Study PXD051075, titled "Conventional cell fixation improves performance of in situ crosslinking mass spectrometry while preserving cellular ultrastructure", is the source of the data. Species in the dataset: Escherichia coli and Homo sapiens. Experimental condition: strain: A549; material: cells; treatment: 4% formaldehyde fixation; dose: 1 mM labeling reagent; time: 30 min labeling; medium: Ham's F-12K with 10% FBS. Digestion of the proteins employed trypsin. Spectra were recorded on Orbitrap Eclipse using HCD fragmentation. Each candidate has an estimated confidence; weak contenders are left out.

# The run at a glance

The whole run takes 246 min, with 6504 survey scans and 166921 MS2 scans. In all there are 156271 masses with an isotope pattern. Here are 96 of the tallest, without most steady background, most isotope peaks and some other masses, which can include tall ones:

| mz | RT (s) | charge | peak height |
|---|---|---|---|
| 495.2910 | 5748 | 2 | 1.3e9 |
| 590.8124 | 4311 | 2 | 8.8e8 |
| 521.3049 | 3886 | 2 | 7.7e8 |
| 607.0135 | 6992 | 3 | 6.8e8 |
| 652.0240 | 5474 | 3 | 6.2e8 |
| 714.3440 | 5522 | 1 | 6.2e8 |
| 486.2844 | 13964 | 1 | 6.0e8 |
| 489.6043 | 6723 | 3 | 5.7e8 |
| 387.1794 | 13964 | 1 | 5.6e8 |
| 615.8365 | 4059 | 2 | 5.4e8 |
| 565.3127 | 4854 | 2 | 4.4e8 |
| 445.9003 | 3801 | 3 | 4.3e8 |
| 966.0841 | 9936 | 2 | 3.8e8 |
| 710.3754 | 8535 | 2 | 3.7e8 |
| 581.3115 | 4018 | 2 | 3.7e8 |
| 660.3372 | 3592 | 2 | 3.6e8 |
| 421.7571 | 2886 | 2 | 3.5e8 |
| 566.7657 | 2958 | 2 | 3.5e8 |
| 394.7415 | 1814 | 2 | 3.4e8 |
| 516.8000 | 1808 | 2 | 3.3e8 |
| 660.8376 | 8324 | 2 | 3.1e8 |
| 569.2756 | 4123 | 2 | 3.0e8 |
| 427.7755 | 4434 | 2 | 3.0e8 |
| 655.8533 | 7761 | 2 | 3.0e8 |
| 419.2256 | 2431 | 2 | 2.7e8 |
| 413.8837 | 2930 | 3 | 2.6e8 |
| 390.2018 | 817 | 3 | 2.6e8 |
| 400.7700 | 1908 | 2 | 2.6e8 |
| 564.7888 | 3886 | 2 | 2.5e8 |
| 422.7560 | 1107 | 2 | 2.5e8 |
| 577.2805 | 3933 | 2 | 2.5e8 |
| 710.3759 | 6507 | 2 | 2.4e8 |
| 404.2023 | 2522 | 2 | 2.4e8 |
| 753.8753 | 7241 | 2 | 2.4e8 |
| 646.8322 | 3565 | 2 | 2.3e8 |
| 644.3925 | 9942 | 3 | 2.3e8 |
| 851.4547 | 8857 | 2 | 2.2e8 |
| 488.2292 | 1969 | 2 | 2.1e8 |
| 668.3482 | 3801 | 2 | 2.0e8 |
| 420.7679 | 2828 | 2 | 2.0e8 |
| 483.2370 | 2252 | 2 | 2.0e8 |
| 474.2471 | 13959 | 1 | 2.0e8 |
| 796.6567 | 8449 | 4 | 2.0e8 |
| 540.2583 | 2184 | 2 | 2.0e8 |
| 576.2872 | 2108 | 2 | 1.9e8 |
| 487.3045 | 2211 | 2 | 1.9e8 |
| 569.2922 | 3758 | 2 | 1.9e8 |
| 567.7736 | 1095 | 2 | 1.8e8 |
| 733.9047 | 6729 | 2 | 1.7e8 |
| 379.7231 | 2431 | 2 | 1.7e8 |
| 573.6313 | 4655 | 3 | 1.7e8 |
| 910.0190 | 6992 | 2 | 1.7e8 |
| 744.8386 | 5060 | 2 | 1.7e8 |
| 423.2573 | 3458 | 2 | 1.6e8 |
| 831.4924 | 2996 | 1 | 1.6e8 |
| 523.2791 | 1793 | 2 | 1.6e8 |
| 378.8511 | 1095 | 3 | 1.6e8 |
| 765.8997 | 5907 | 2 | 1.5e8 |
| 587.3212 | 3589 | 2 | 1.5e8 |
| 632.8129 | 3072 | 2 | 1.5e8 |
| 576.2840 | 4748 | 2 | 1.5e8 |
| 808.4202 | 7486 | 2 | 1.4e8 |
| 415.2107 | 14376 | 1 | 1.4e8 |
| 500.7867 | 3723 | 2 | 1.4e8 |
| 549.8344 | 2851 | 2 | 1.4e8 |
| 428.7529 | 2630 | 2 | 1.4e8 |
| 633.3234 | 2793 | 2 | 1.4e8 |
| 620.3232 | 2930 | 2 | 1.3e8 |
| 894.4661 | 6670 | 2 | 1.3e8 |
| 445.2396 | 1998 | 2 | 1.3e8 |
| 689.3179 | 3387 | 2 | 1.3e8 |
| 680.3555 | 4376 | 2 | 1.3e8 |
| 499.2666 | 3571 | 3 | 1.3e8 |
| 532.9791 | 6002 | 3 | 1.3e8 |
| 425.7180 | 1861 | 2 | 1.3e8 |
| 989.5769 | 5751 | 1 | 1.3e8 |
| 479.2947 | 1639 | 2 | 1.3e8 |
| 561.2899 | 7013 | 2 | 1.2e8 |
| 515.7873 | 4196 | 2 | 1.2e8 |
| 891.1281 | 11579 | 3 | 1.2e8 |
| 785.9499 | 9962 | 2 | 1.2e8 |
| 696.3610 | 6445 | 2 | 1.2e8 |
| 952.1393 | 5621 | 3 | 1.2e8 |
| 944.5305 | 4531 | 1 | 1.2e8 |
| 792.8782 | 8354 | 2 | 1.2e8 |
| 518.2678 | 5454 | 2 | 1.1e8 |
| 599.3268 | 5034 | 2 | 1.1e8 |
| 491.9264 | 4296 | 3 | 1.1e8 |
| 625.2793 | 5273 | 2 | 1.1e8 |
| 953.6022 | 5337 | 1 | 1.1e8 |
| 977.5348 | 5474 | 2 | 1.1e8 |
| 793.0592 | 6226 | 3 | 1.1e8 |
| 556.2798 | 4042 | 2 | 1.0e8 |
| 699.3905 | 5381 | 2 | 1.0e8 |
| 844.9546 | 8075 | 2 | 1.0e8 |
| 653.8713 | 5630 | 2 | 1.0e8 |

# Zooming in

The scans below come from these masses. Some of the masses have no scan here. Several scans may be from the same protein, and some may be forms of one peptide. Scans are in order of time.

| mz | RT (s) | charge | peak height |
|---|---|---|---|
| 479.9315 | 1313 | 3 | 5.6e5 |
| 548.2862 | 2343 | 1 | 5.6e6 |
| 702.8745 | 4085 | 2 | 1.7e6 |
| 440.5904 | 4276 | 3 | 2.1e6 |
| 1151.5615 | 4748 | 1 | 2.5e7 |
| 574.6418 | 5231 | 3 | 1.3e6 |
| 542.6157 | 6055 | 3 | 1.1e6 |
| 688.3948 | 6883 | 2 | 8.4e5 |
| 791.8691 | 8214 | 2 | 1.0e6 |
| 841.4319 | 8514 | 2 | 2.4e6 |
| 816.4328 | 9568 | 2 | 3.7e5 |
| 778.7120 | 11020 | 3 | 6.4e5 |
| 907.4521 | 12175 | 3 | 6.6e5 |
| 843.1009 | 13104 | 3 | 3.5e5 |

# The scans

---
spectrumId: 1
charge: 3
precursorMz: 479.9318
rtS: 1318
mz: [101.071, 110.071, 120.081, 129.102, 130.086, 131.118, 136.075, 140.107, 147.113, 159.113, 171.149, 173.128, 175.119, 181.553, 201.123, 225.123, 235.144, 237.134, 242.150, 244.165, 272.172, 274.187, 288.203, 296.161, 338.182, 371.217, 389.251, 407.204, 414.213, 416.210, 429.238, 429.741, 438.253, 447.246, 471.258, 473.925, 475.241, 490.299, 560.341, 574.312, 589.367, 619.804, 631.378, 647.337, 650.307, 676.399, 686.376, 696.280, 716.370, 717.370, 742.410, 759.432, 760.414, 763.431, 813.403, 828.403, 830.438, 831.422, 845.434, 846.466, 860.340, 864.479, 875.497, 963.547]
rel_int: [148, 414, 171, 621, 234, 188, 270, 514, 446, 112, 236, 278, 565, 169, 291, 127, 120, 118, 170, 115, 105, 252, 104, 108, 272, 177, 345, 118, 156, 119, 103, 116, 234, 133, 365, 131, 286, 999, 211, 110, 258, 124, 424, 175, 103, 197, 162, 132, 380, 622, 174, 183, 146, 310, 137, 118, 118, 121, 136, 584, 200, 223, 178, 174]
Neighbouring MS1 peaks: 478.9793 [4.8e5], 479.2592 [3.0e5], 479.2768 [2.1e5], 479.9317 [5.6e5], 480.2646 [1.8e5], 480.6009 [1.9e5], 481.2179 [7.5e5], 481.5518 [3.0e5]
Peak identities: 175.119 y1 +R, 288.203 y2 +L, 389.251 y3 +T, 490.299 y4 +T, 589.367 y5 +V, 676.399 y6 +S, 763.431 y7 +S, 864.479 y8 +T, 963.547 y9 +V, 201.123 b2 +VT, 338.182 b3 +H, 475.241 b4 +H, 574.312 b5 +V, 846.466 y8-H2O, 416.210 b8-H2O++, 173.128 a2, 447.246 a4, 473.925 prec-H2O+++, 110.071 imm. H
Potential peptides: {"VTHHVTSSVTTLR": "99%"}

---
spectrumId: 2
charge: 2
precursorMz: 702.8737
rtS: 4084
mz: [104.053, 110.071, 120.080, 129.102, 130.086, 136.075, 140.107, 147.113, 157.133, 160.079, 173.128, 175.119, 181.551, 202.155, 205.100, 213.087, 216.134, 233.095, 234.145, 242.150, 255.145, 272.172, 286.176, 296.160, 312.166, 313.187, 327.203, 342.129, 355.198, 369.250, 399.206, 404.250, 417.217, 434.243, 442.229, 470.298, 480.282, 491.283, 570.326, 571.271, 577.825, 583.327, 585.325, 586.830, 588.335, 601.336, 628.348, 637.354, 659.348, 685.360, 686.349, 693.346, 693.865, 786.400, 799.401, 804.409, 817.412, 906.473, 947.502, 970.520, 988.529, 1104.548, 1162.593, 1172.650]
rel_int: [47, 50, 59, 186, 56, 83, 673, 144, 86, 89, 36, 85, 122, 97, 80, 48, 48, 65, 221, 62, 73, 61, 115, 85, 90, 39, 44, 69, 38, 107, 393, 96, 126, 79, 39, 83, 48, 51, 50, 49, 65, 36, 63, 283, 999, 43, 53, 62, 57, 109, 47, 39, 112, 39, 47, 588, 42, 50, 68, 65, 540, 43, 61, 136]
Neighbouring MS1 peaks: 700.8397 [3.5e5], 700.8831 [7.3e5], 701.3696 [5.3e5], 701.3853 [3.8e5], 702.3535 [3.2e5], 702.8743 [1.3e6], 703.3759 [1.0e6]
Peak identities: 147.113 y1 +K, 234.145 y2 +S, 404.250 y4 +GL, 491.283 y5 +S, 588.335 y6 +P, 804.409 y8 +TD, 988.529 y9 +K[Propionyl], 1172.650 y10 +K[Propionyl], 586.830 y10++, 637.354 y11++ +T, 233.095 b2 +MT, 417.217 b3 +K[Propionyl], 601.336 b4 +K[Propionyl], 817.412 b6 +TD, 129.102 y1-H2O, 130.086 y1-NH3, 216.134 y2-H2O, 570.326 y6-H2O, 786.400 y8-H2O, 970.520 y9-H2O, 577.825 y10-H2O++, 628.348 y11-H2O++, 399.206 b3-H2O, 583.327 b4-H2O, 685.360 b5-NH3, 799.401 b6-H2O, 205.100 a2, 693.865 prec-H2O++, 213.087 DP internal, 286.176 TK[Propionyl] internal, 355.198 PSGL internal, 369.250 K[Propionyl]K[Propionyl] internal, 442.229 PSGLS internal, 470.298 TK[Propionyl]K[Propionyl] internal, 585.325 K[Propionyl]K[Propionyl]TD internal, 104.053 imm. M
Potential peptides: {"MTK[Propionyl]K[Propionyl]TDPSGLSK": "90%"}

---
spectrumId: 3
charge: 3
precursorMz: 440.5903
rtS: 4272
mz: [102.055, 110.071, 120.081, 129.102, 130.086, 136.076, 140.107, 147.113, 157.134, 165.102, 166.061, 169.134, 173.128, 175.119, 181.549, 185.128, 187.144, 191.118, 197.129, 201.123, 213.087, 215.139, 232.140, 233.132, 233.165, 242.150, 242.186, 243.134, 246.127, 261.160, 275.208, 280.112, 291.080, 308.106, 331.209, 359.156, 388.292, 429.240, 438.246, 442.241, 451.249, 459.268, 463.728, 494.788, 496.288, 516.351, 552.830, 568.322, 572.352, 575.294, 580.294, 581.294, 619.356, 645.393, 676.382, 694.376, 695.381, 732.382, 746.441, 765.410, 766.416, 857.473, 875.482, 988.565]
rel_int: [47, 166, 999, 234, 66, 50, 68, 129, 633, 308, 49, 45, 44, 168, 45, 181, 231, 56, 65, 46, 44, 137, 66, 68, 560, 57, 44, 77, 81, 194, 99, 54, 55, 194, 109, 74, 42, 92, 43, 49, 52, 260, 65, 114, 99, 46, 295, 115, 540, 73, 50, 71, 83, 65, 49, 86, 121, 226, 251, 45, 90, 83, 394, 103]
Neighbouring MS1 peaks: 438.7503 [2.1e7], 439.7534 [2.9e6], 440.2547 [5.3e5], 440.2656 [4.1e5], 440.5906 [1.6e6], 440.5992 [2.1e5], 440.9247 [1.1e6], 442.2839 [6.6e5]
Peak identities: 147.113 y1 +K, 275.208 y2 +K, 388.292 y3 +L, 516.351 y4 +Q, 645.393 y5 +E, 746.441 y6 +T, 875.482 y7 +E, 438.246 y7++, 988.565 y8 +L, 494.788 y8++, 568.322 y9++ +F, 185.128 b2 +AL, 129.102 y1-H2O, 130.086 y1-NH3, 857.473 y7-H2O, 429.240 y7-H2O++, 157.134 a2, 359.156 TEQ internal, 102.055 imm. E, 120.081 imm. F
Potential peptides: {"ALFLETEQLKK": "99%"}

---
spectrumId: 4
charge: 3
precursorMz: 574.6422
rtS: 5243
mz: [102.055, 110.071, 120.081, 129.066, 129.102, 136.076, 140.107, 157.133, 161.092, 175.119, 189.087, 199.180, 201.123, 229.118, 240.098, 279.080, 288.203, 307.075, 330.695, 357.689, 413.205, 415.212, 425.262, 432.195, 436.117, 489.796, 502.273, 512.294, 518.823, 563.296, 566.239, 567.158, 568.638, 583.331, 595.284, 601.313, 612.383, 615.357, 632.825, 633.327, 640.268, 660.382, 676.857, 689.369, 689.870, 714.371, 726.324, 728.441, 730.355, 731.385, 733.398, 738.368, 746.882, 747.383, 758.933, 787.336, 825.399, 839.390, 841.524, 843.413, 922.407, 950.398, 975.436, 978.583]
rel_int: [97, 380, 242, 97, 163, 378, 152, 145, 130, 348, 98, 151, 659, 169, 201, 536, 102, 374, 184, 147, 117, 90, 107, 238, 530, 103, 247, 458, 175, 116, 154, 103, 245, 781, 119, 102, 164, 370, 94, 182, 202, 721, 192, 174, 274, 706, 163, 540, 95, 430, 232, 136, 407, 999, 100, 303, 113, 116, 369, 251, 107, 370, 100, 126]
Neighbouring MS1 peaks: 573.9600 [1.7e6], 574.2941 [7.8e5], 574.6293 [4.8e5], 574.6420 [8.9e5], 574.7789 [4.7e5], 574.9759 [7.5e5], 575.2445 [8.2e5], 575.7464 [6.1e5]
Peak identities: 175.119 y1 +R, 502.273 y4 +QQA, 615.357 y5 +I, 728.441 y6 +L, 841.524 y7 +L, 978.583 y8 +H, 489.796 y8++, 676.857 y11++ +NEM, 733.398 y12++ +I, 240.098 b2-NH3, 595.284 b5-H2O, 726.324 b6-H2O, 432.195 b7-H2O++, 568.638 prec-H2O+++, 102.055 imm. E, 110.071 imm. H
Potential peptides: {"QQINEMHLLIQQAR": "99%"}

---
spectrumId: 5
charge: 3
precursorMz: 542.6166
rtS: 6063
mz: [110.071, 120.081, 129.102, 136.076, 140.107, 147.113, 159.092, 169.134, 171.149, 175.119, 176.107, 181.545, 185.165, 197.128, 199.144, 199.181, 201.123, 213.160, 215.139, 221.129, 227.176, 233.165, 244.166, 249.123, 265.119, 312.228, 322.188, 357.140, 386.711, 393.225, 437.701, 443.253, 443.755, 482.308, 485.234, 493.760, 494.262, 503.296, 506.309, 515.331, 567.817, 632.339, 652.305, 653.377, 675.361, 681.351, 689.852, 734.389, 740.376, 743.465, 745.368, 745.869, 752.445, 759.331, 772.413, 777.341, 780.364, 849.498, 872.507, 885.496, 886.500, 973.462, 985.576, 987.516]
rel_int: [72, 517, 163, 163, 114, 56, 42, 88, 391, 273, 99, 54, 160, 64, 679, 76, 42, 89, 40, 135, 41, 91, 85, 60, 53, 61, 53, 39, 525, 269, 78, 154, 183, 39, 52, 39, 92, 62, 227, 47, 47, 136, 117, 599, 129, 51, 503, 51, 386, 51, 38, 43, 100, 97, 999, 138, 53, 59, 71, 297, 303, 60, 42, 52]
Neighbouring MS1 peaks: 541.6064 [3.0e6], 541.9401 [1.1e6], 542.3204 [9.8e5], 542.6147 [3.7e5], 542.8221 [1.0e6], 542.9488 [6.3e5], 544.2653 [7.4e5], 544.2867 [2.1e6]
Peak identities: 175.119 y1 +R, 322.188 y2 +F, 393.225 y3 +A, 506.309 y4 +I, 653.377 y5 +F, 752.445 y6 +V, 849.498 y7 +P, 777.341 b7, 437.701 b8++ +P, 973.462 b9 +V, 759.331 b7-H2O, 265.119 a2, 357.140 PDGS internal, 120.081 imm. F, 136.076 imm. Y
Potential peptides: {"YEKPDGSPVFIAFR": "99%"}
Likely interfering peptide: VVLPC[Carbamidomethyl]NLLR/2 at m/z 542.32, with 199.144 b2, 312.228 b3, 515.331 y4, 675.361 y5, 772.413 y6, 885.496 y7

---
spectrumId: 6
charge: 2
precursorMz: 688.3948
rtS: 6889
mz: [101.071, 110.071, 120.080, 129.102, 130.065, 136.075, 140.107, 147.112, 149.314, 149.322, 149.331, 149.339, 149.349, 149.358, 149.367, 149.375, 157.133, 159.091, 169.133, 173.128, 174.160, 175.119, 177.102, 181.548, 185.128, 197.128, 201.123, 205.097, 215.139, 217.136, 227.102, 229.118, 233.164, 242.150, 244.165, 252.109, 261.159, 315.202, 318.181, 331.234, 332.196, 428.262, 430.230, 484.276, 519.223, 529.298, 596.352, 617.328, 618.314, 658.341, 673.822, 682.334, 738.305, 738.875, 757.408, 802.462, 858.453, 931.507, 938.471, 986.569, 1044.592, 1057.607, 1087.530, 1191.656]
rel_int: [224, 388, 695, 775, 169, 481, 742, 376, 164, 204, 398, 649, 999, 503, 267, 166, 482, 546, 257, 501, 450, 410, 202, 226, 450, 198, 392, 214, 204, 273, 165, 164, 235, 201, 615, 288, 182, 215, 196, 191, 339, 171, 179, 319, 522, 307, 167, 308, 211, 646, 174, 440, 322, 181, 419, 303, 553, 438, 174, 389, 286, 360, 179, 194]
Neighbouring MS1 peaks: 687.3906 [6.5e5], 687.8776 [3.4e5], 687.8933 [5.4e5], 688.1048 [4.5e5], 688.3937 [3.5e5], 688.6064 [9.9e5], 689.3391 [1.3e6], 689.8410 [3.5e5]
Against scan 3, this peptide measures about 56.03 Da heavier. Recurring here: scan 3's b2 and y1. Shifted by that mass: that scan's y2 to 331.234, y6 to 802.462, y7 to 931.507, y8 to 1044.592.
Peak identities: 147.112 y1 +K, 331.234 y2 +K[Propionyl], 802.462 y6, 931.507 y7 +E, 1044.592 y8 +L, 1191.656 y9 +F, 185.128 b2 +AL, 332.196 b3 +F, 129.102 y1-H2O, 157.133 a2, 101.071 imm. Q, 120.080 imm. F
Potential peptides: {"ALFLETEQLK[Propionyl]K": "75%"}

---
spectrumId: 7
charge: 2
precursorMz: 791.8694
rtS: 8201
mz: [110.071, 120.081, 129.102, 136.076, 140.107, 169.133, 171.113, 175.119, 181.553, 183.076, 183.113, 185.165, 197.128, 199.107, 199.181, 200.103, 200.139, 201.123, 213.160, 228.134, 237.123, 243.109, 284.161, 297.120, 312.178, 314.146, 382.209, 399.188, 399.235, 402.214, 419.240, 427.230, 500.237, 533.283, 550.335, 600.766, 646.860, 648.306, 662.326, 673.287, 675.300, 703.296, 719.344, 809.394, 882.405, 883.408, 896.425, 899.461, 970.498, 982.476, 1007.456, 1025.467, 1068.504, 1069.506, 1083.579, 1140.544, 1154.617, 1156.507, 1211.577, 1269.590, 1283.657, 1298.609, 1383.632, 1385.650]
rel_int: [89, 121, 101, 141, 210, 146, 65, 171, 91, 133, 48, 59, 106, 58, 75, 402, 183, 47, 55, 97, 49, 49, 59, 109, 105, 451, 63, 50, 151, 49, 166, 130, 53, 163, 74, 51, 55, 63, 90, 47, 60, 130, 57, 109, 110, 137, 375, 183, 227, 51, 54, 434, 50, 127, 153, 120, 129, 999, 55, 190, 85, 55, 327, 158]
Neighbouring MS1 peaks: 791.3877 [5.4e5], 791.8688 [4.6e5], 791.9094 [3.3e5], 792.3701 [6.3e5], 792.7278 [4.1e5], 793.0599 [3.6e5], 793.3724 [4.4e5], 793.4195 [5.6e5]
Peak identities: 175.119 y1 +R, 419.240 y3 +PF, 533.283 y4 +N, 662.326 y5 +E, 809.394 y6 +F, 896.425 y7 +S, 1025.467 y8 +E, 1156.507 y9 +M, 1269.590 y10 +I, 1383.632 y11 +N, 200.103 b2 +AQ, 314.146 b3 +N, 427.230 b4 +I, 402.214 y3-NH3, 1007.456 y8-H2O, 183.076 b2-NH3, 297.120 b3-NH3, 399.235 a4, 200.139 NI-CO internal, 228.134 NI internal, 243.109 QN internal, 120.081 imm. F
Potential peptides: {"AQNIMESFENPFR": "99%"}
Likely interfering peptide: TPTEALASFDYIVR/2 at m/z 791.91, with 199.107 b2, 500.237 b5, 550.335 y4, 899.461 y7, 970.498 y8, 1083.579 y9, 1154.617 y10, 1283.657 y11

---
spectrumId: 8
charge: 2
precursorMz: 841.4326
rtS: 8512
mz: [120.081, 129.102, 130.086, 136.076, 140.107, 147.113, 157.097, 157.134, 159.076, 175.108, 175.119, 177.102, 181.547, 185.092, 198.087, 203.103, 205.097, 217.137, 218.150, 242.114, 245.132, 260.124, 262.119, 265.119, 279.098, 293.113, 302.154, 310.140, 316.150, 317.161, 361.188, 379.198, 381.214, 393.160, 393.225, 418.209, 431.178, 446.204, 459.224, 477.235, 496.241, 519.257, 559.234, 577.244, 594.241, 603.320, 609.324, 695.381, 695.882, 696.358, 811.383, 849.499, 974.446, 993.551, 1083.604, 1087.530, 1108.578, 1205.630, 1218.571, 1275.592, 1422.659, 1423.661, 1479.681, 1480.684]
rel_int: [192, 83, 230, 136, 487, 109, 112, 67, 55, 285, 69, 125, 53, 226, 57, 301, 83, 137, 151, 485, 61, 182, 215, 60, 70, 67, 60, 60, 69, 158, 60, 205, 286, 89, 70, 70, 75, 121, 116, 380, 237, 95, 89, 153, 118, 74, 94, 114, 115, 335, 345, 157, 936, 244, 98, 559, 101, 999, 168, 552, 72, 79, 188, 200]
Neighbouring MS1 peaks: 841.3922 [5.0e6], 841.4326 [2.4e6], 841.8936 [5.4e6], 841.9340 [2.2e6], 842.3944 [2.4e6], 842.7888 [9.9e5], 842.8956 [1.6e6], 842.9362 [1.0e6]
Relative to scan 5, this peptide measures about 56.02 Da heavier. The peaks in common include that scan's y1, y3 and y7.
Peak identities: 175.119 y1 +R, 393.225 y3 +AF, 849.499 y7, 993.551 y9 +GS, 1108.578 y10 +D, 1205.630 y11 +P, 603.320 y11++, 695.381 y12++ +K[Propionyl], 293.113 b2 +YE, 477.235 b3 +K[Propionyl], 459.224 b3-H2O, 265.119 a2, 242.114 GSP internal, 120.081 imm. F, 136.076 imm. Y, 695.882 y12++ 13C
Potential peptides: {"YEK[Propionyl]PDGSPVFIAFR": "90%"}

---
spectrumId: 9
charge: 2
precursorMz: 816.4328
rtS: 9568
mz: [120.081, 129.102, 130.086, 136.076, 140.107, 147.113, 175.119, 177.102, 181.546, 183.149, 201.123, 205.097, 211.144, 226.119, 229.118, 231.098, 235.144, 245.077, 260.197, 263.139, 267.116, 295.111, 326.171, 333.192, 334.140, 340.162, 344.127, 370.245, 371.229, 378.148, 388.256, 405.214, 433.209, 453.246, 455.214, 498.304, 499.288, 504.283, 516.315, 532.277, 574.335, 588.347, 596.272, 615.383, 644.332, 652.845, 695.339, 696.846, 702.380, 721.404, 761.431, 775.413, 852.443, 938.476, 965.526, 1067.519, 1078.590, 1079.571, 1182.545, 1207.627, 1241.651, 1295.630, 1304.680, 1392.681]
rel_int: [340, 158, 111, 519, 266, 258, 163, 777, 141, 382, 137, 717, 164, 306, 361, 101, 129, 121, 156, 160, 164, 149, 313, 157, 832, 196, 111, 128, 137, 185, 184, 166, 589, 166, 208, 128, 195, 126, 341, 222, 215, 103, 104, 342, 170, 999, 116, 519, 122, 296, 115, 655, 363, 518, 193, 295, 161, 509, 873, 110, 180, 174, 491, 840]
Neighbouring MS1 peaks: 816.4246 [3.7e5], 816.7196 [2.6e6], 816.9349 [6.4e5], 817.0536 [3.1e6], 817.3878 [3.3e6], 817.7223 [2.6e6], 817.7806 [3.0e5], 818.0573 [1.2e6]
Peak identities: 147.113 y1 +K, 333.192 y2 +W, 574.335 y4 +GK[Propionyl], 721.404 y5 +F, 852.443 y6 +M, 965.526 y7 +L, 1079.571 y8 +N, 1207.627 y9 +Q, 1304.680 y10 +P, 652.845 y10++, 702.380 y11++ +V, 229.118 b2 +LD, 129.102 y1-H2O, 130.086 y1-NH3, 644.332 y10-NH3++, 201.123 a2, 340.162 PQN internal, 453.246 PQNL internal, 120.081 imm. F
Potential peptides: {"LDVPQNLMFGK[Propionyl]WK": "90%"}

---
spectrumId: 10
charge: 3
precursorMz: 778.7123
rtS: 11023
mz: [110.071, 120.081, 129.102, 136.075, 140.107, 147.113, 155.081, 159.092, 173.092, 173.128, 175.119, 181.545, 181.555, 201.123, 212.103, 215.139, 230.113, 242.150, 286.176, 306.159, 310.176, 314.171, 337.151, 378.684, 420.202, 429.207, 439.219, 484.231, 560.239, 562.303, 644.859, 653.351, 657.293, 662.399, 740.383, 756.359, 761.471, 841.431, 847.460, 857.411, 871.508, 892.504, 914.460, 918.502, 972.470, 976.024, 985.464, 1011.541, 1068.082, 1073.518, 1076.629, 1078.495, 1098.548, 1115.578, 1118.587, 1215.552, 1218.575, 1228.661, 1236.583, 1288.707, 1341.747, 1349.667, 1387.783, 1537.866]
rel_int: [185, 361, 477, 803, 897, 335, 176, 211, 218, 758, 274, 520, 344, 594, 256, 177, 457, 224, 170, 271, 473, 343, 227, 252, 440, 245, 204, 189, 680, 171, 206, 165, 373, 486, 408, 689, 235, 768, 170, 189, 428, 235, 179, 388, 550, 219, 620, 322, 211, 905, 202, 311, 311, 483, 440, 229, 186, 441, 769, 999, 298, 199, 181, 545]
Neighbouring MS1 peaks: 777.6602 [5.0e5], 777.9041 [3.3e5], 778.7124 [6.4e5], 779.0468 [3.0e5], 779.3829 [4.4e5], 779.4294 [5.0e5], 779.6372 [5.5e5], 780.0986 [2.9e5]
Peak identities: 147.113 y1 +K, 310.176 y2 +Y, 439.219 y3 +E, 653.351 y5 +TL, 740.383 y6 +S, 841.431 y7 +T, 972.470 y8 +M, 1073.518 y9 +T, 1236.583 y10 +Y, 1349.667 y11 +L, 314.171 b2 +[Propionyl]-KE, 560.239 b4 +MD, 657.293 b5 +P, 756.359 b6 +V, 378.684 b6++, 857.411 b7 +T, 429.207 b7++, 985.464 b8 +Q, 1098.548 b9 +L, 129.102 y1-H2O, 1218.575 y10-H2O, 420.202 b7-H2O++, 484.231 b8-H2O++, 286.176 a2, 173.128 VT-CO internal, 201.123 VT internal, 212.103 TQ-H2O internal, 215.139 TL internal, 230.113 TQ internal, 242.150 QL internal, 136.075 imm. Y
Potential peptides: {"[Propionyl]-KEMDPVTQLYTMTSTLEYK": "55%", "K[Propionyl]EMDPVTQLYTMTSTLEYK": "30%"}

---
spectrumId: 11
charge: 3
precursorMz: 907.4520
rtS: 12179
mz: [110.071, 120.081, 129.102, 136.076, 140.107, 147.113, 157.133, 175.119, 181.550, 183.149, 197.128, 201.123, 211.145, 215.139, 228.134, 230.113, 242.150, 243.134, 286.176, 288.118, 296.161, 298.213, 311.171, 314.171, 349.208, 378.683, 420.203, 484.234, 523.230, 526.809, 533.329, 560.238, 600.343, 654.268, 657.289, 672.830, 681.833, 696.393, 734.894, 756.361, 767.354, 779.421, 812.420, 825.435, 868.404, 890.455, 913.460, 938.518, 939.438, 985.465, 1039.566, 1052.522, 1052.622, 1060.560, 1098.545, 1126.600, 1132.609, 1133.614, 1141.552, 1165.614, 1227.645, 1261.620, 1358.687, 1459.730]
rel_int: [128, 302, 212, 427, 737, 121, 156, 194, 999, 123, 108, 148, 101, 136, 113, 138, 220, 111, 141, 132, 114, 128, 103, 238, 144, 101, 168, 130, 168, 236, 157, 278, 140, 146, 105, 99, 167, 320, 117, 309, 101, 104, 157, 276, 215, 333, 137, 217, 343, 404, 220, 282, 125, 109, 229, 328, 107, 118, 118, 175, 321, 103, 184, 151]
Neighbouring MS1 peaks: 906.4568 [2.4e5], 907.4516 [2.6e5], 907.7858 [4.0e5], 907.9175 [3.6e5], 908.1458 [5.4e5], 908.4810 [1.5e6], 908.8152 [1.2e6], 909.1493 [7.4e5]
Peak identities: 147.113 y1 +K, 349.208 y3 +TT, 533.329 y4 +K[Propionyl], 696.393 y5 +Y, 825.435 y6 +E, 938.518 y7 +L, 1039.566 y8 +T, 1126.600 y9 +S, 1227.645 y10 +T, 1358.687 y11 +M, 1459.730 y12 +T, 314.171 b2 +K[Propionyl]E, 560.238 b4 +MD, 657.289 b5 +P, 756.361 b6 +V, 378.683 b6++, 985.465 b8 +TQ, 1098.545 b9 +L, 1261.620 b10 +Y, 681.833 b11++ +T, 129.102 y1-H2O, 296.161 b2-H2O, 420.203 b7-H2O++, 484.234 b8-H2O++, 672.830 b11-H2O++, 157.133 a1, 286.176 a2, 197.128 PV internal, 201.123 VT internal, 215.139 TL internal, 230.113 TQ internal, 242.150 QL internal, 243.134 LE internal, 136.076 imm. Y
Potential peptides: {"K[Propionyl]EMDPVTQLYTMTSTLEYK[Propionyl]TTK": "55%", "[Propionyl]-KEMDPVTQLYTMTSTLEYK[Propionyl]TTK": "35%"}

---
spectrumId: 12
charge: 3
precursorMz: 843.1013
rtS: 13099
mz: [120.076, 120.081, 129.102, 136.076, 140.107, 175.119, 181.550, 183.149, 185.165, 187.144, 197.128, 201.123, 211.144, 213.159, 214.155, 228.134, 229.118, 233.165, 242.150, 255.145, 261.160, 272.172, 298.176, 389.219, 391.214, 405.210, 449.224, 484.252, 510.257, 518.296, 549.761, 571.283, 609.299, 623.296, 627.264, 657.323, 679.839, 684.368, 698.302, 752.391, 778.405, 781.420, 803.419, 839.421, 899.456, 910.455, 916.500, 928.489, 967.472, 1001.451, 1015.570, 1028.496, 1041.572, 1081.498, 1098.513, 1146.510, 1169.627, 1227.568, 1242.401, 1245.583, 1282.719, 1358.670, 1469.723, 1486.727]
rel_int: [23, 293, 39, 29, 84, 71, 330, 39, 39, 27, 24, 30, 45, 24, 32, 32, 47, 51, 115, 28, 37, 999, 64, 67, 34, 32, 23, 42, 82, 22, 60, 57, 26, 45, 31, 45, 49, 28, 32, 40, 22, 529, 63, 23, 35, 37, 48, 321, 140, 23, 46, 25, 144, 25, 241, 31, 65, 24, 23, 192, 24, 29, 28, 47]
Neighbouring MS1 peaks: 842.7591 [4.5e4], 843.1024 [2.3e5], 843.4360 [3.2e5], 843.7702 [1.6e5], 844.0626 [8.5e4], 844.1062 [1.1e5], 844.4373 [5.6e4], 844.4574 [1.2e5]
Peak identities: 175.119 y1 +R, 272.172 y2 +P, 484.252 y4 +PD, 571.283 y5 +S, 684.368 y6 +L, 781.420 y7 +P, 391.214 y7++, 928.489 y8 +F, 1041.572 y9 +I, 1169.627 y10 +Q, 1282.719 y11 +L, 213.159 b2 +VL, 839.421 b8, 910.455 b9 +A, 967.472 b10 +G, 1098.513 b11 +M, 1245.583 b12 +F, 1358.670 b13 +L, 1486.727 b14 +Q, 255.145 y2-NH3, 1227.568 b12-H2O, 185.165 a2, 183.149 PL-CO internal, 201.123 LS internal, 211.144 PL internal, 214.155 LQ-CO internal, 229.118 DL internal, 233.165 FL-CO internal, 242.150 LQ internal, 261.160 FL internal, 298.176 PLS internal, 389.219 FLQ internal, 449.224 GMFL internal, 510.257 PLSPD internal, 120.081 imm. F
Potential peptides: {"VLGPEDDLAGMFLQIFPLSPDPR": "99%"}

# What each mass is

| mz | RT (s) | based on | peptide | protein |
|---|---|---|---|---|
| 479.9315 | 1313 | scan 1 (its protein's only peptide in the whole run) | VTHHVTSSVTTLR | HFE (rests on one peptide) |
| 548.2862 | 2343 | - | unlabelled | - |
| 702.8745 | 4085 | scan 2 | MTK[Propionyl]K[Propionyl]TDPSGLSK | ALCAM |
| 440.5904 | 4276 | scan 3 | ALFLETEQLKK | ALCAM |
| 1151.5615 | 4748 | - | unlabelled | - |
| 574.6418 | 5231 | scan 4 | QQINEMHLLIQQAR | EXOSC10 |
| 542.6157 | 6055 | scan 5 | YEKPDGSPVFIAFR | ALCAM |
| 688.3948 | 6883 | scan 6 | ALFLETEQLK[Propionyl]K (uncertain) | ALCAM, if the peptide is right |
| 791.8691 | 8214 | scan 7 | AQNIMESFENPFR | EXOSC10 |
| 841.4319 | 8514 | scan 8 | YEK[Propionyl]PDGSPVFIAFR | ALCAM |
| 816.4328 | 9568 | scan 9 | LDVPQNLMFGK[Propionyl]WK | ALCAM |
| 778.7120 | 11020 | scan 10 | [Propionyl]-KEMDPVTQLYTMTSTLEYK (site uncertain) | ALCAM |
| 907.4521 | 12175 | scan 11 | K[Propionyl]EMDPVTQLYTMTSTLEYK[Propionyl]TTK (site uncertain) | ALCAM |
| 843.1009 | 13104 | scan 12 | VLGPEDDLAGMFLQIFPLSPDPR | INTS1 |

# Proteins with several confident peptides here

- Scans 2, 3, 5, 8, 9, 10 and 11: 6 peptides of CD166 antigen (ALCAM, Q13740). These scans cover residues 45-71, 143-153, 190-211 and 420-431 of its 583 residues. Scan 6 may belong here too.
- Scans 4 and 7: 2 peptides of Exosome complex component 10 (EXOSC10, Q01780). These scans cover residues 564-577 and 681-693 of its 885 residues.